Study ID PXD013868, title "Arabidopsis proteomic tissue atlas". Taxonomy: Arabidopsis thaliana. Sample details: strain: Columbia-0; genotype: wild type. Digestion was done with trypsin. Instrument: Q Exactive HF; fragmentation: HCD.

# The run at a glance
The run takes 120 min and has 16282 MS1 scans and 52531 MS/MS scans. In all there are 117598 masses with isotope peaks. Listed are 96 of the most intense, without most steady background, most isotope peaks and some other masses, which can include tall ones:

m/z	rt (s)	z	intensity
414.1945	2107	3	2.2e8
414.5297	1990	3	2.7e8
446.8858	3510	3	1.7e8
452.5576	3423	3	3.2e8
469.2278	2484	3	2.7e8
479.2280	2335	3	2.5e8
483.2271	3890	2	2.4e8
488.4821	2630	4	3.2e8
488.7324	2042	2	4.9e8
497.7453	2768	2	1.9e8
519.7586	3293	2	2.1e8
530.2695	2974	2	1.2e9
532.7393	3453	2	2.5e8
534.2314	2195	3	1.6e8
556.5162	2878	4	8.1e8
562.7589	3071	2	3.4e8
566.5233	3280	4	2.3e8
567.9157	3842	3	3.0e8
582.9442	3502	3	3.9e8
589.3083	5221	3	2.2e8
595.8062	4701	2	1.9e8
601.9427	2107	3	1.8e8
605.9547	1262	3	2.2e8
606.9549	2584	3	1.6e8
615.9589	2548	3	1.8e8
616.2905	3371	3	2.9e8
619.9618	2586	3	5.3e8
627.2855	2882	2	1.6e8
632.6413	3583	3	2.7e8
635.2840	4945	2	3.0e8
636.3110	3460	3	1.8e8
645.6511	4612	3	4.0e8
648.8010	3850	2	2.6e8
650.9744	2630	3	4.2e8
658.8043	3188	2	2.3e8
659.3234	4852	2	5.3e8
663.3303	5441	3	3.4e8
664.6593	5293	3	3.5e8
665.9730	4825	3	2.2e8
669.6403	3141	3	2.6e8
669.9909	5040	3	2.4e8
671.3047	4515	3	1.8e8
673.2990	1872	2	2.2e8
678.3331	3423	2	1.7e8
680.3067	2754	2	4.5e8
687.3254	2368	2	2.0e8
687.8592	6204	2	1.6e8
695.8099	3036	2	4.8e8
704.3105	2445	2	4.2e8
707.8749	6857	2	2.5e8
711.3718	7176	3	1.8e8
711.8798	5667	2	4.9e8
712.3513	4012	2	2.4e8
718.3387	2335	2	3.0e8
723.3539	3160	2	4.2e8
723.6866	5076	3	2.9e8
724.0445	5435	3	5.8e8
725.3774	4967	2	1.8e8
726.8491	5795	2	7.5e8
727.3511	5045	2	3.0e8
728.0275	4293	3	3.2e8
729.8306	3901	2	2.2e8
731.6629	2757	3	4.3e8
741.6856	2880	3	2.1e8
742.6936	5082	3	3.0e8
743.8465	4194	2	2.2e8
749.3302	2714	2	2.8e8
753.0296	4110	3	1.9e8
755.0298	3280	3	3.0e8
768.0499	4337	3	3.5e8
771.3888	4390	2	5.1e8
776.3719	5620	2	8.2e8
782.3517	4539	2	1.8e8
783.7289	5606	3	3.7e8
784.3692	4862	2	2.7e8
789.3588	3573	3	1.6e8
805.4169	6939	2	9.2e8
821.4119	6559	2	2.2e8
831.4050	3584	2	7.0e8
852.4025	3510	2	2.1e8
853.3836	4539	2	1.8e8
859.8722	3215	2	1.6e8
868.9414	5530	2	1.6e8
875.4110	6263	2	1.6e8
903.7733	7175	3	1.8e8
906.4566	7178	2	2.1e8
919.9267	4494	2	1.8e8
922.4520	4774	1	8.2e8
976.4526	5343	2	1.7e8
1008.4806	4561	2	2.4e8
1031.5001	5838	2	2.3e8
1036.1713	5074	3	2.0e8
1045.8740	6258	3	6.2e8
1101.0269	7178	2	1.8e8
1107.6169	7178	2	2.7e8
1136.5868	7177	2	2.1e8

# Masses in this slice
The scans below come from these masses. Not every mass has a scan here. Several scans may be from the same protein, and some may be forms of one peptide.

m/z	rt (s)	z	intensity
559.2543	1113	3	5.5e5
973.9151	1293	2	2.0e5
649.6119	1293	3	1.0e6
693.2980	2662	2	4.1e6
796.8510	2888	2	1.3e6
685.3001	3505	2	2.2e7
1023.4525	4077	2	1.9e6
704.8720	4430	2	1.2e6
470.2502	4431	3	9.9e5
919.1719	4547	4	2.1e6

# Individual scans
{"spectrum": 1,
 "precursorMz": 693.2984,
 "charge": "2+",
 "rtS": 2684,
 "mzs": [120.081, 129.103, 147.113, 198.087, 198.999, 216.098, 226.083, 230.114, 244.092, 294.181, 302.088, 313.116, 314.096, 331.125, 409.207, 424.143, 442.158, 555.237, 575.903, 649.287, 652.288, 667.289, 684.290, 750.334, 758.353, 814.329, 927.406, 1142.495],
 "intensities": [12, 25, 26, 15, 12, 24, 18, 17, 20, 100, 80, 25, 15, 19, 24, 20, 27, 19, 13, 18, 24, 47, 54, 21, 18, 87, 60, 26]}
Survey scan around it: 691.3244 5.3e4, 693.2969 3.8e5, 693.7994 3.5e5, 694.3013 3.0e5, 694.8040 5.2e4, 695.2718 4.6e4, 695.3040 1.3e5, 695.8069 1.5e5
Top hit: QDSQIM[+15.9949]EEDFK [almost certain]
Source protein: Uncharacterized protein At2g25800 (At2g25800, O82317)
Identified fragments:
F immonium	120.081
y1-H2O	129.103
y1	147.113
a2	216.098
b2-H2O	226.083
b2	244.092
y2	294.181
b3-H2O	313.116
b3-NH3	314.096
b3	331.125
y3	409.207
b4-NH3	442.158
b5-NH3	555.237
y5-H2O	649.287
y5	667.289
precursor-H2O++	684.290
y6-CH4SO	750.334
y6	814.329
y7	927.406
y9	1142.495

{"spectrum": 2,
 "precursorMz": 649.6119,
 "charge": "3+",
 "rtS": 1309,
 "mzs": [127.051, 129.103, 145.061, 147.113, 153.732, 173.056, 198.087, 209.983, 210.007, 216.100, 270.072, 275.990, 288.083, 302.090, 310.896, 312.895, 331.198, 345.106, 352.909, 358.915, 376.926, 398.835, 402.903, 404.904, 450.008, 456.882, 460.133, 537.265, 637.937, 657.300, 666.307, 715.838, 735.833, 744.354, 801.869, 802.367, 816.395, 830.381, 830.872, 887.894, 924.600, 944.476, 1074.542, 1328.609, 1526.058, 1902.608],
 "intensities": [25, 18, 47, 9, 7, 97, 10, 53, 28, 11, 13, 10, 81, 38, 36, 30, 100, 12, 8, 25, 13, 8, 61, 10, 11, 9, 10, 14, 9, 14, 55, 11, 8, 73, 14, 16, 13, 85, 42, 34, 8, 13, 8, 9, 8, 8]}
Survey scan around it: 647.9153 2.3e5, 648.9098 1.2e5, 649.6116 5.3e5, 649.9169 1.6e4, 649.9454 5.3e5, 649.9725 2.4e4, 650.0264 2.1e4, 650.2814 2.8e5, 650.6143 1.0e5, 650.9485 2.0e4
Top hit: DGDGDGVEEEKNQNEPSK [almost certain]
Source protein: DNA-(apurinic or apyrimidinic site) endonuclease (APE1L, Q5XF07)
Identified fragments:
y1-H2O	129.103
a2	145.061
y1	147.113
b2	173.056
b3-H2O	270.072
b3	288.083
y3	331.198
b4	345.106
b5	460.133
y9++	537.265
y11-H2O++	657.300
y11++	666.307
y12++	715.838
y13-NH3++	735.833
y13++	744.354
y14++	801.869
y14++ 13C	802.367
y7	816.395
y15++	830.381
y16++	887.894
y8	944.476

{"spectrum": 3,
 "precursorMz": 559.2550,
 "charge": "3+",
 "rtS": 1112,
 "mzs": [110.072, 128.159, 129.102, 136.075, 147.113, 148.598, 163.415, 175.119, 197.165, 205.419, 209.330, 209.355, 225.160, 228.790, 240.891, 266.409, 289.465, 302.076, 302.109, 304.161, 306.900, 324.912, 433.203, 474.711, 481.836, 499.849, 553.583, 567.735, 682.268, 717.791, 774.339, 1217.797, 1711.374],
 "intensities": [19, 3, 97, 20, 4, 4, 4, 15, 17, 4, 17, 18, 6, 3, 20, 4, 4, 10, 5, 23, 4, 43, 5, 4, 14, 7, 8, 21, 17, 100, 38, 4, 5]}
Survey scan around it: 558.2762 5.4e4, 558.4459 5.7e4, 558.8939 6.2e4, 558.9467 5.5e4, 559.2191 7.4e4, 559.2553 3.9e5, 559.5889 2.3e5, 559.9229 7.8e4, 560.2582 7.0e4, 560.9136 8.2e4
Top hit: not identified

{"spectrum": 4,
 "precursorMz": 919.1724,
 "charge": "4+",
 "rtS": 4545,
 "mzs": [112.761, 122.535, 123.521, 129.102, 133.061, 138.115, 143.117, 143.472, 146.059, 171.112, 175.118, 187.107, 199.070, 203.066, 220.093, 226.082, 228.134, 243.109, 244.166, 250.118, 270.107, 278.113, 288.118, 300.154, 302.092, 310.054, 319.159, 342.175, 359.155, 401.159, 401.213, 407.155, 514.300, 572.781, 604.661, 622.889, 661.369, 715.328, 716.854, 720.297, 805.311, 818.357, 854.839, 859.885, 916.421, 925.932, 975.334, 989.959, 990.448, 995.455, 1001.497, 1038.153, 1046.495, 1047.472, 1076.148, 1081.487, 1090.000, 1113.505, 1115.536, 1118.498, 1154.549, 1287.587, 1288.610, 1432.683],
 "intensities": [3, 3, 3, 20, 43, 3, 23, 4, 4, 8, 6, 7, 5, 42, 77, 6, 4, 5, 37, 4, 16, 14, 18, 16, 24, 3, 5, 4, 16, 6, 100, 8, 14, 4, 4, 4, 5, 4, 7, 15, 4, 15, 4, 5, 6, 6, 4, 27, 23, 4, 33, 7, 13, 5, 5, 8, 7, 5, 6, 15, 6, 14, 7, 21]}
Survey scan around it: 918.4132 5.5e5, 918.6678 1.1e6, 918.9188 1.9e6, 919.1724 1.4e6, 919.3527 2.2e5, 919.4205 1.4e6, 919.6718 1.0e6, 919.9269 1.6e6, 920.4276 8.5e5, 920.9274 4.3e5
Top hit: GIELEGFHGSDHC[+57.0215]PVTLELSKPSSEM[+15.9949]EQNQVSN via the M+2 peak [more likely than not] or GIELEGFHGSDHC[+57.0215]PVTLELSKPSSEM[+15.9949]EQN[+0.9840]QVSN via the M+1 peak [less likely]
The 1 Da shift has two readings: isotope or deamidation.
Source protein: DNA-(apurinic or apyrimidinic site) endonuclease (APE1L, Q5XF07)
Identified fragments under the best match:
y1	133.061
a2	143.117
b2	171.112
y2-NH3	203.066
y2	220.093
b3	300.154
y3	319.159
int. NQV	342.175
b13++	720.297
y7	818.357
b16-H2O++	859.885
b17-H2O++	916.421
b18++	989.959
b19++	1046.495
b20++	1090.000
b30+++	1118.498

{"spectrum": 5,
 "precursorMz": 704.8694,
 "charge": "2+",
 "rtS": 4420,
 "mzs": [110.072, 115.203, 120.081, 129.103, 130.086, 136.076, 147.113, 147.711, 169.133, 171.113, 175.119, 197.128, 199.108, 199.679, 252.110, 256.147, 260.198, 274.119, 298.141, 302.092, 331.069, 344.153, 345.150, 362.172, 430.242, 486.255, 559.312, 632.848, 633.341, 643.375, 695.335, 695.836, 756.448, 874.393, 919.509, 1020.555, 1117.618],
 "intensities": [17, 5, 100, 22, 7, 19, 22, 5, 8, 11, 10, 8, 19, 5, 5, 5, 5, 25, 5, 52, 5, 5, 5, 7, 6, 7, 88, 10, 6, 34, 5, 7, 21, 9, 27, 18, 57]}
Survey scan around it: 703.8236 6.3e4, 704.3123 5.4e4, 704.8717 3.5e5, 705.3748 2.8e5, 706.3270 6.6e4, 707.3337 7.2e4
Top hit: GSFPTYLGRPWK [almost certain]
Source protein: Pectinesterase/pectinesterase inhibitor 3 (PME3, O49006)
Identified fragments:
F immonium	120.081
y1-H2O	129.103
y1-NH3	130.086
Y immonium	136.076
y1	147.113
int. LG	171.113
int. PT	199.108
b3-H2O	274.119
int. PTY	362.172
y3	430.242
y9++	559.312
y10++	632.848
y5	643.375
y6	756.448
y7	919.509
y8	1020.555
y9	1117.618

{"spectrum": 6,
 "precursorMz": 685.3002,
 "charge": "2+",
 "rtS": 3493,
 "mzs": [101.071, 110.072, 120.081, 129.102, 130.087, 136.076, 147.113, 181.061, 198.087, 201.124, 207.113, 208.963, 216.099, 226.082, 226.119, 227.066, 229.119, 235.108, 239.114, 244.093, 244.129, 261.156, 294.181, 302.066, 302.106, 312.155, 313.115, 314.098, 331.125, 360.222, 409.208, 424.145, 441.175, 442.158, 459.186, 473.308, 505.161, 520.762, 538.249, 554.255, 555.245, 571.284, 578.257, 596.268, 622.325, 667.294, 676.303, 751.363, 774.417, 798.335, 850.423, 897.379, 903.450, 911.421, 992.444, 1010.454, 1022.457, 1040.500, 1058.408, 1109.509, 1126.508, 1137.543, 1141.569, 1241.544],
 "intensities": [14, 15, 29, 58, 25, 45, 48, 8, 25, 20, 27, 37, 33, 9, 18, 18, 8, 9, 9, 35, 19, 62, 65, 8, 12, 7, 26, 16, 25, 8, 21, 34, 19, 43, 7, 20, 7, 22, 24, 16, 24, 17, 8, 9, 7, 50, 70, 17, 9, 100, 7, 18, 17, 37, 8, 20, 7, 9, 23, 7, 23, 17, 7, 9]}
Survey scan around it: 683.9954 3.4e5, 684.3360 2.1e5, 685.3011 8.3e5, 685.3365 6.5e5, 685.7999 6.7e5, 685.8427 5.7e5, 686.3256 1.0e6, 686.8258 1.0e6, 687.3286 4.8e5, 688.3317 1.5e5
Relative to scan 1, this peptide measures about 16.00 Da lighter. The peaks in common include that scan's b2, b3, y1, y2, y3 and y5. Moved by the same mass: scan 1's y6 to 798.335, y7 to 911.421, y9 to 1126.508.
Top hit: QDSQIMEEDFK [almost certain]
Source protein: Uncharacterized protein At2g25800 (At2g25800, O82317)
Identified fragments:
a1	101.071
F immonium	120.081
y1-H2O	129.102
y1-NH3	130.087
y1	147.113
a2	216.099
b2-H2O	226.082
b2-NH3	227.066
b2	244.093
y2	294.181
b3-H2O	313.115
b3-NH3	314.098
b3	331.125
y3	409.208
b4-H2O	441.175
b4-NH3	442.158
b4	459.186
int. MEED	505.161
y4	538.249
b5-H2O	554.255
b5-NH3	555.245
y5	667.294
precursor-H2O++	676.303
y6	798.335
y7	911.421
y8-NH3	1022.457
b9-H2O	1058.408
y9	1126.508
y10	1241.544

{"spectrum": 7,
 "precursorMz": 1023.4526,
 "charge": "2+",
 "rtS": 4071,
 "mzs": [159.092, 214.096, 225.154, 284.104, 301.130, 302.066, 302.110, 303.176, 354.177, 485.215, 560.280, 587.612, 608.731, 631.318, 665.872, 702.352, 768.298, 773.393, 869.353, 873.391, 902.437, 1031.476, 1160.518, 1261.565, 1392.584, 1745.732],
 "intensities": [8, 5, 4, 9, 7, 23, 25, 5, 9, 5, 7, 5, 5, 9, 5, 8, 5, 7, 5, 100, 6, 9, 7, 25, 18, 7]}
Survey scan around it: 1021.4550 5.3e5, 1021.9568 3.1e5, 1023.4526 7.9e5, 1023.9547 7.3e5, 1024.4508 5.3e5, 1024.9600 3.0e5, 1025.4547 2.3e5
Top hit: WNPGAQMTEEEAAAEQQR [almost certain]
Source protein: Protein Dr1 homolog (DR1, P49592)
Identified fragments:
W immonium	159.092
b2-NH3	284.104
b2	301.130
y2	303.176
int. PGAQ	354.177
int. PGAQM	485.215
y4	560.280
y5	631.318
y6	702.352
y7	773.393
b8-NH3	869.353
y16++	873.391
y8	902.437
y9	1031.476
y10	1160.518
y11	1261.565

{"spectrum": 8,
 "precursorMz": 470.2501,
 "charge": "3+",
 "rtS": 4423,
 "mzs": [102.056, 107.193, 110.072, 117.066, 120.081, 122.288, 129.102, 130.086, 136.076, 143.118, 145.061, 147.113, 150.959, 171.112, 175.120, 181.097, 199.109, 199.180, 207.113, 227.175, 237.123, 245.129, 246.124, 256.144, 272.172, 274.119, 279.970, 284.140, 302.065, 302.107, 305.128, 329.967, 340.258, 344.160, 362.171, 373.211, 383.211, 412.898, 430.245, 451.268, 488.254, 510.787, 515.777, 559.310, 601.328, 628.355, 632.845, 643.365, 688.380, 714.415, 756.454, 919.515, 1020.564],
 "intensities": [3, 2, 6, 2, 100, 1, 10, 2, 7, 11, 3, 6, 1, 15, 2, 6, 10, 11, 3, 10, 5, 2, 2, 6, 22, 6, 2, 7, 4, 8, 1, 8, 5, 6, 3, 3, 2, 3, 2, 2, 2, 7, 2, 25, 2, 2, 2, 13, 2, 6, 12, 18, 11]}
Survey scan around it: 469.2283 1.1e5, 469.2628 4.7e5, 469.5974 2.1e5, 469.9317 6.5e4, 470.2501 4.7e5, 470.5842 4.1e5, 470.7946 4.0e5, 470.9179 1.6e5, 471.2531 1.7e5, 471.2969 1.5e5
Same neutral mass as scan 5, at another charge and at about the same time. Recurring here: that scan's y1, y3, y5, y6, y7, y8, y9++ and y10++.
Top hit: GSFPTYLGRPWK [almost certain]
Source protein: Pectinesterase/pectinesterase inhibitor 3 (PME3, O49006)
Identified fragments:
a2	117.066
F immonium	120.081
y1-H2O	129.102
y1-NH3	130.086
Y immonium	136.076
int. LG-CO	143.118
b2	145.061
y1	147.113
int. LG	171.112
int. PT-H2O	181.097
int. PT	199.109
y3-NH3++	207.113
int. FP	245.129
int. PW-CO	256.144
b3-H2O	274.119
int. PW	284.140
int. PTY-H2O	344.160
int. PTY	362.171
y9+++	373.211
y3	430.245
y8++	510.787
y9++	559.310
y10++	632.845
y5	643.365
int. PTYLGR	688.380
y6	756.454
y7	919.515
y8	1020.564

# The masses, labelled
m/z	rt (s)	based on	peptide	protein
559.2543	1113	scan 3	no label	-
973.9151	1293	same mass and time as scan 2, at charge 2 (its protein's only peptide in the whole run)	DGDGDGVEEEKNQNEPSK	APE1L (rests on one peptide)
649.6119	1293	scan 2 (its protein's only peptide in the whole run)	DGDGDGVEEEKNQNEPSK	APE1L (rests on one peptide)
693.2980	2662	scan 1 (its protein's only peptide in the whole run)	QDSQIM[+15.9949]EEDFK	Uncharacterized protein At2g25800 (O82317) (rests on one peptide)
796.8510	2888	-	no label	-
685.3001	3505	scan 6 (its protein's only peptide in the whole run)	QDSQIMEEDFK	Uncharacterized protein At2g25800 (O82317) (rests on one peptide)
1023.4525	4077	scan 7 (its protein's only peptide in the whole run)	WNPGAQMTEEEAAAEQQR	DR1 (rests on one peptide)
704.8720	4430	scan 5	GSFPTYLGRPWK	PME3
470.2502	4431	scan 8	GSFPTYLGRPWK	PME3
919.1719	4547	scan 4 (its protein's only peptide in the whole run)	GIELEGFHGSDHC[+57.0215]PVTLELSKPSSEM[+15.9949]EQNQVSN via the M+2 peak (uncertain)	APE1L (rests on one peptide)

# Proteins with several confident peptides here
- Scans 2 and 4: 2 peptides of DNA-(apurinic or apyrimidinic site) endonuclease (APE1L, Q5XF07). These scans cover residues 27-44 and 332-364 of its 364 residues.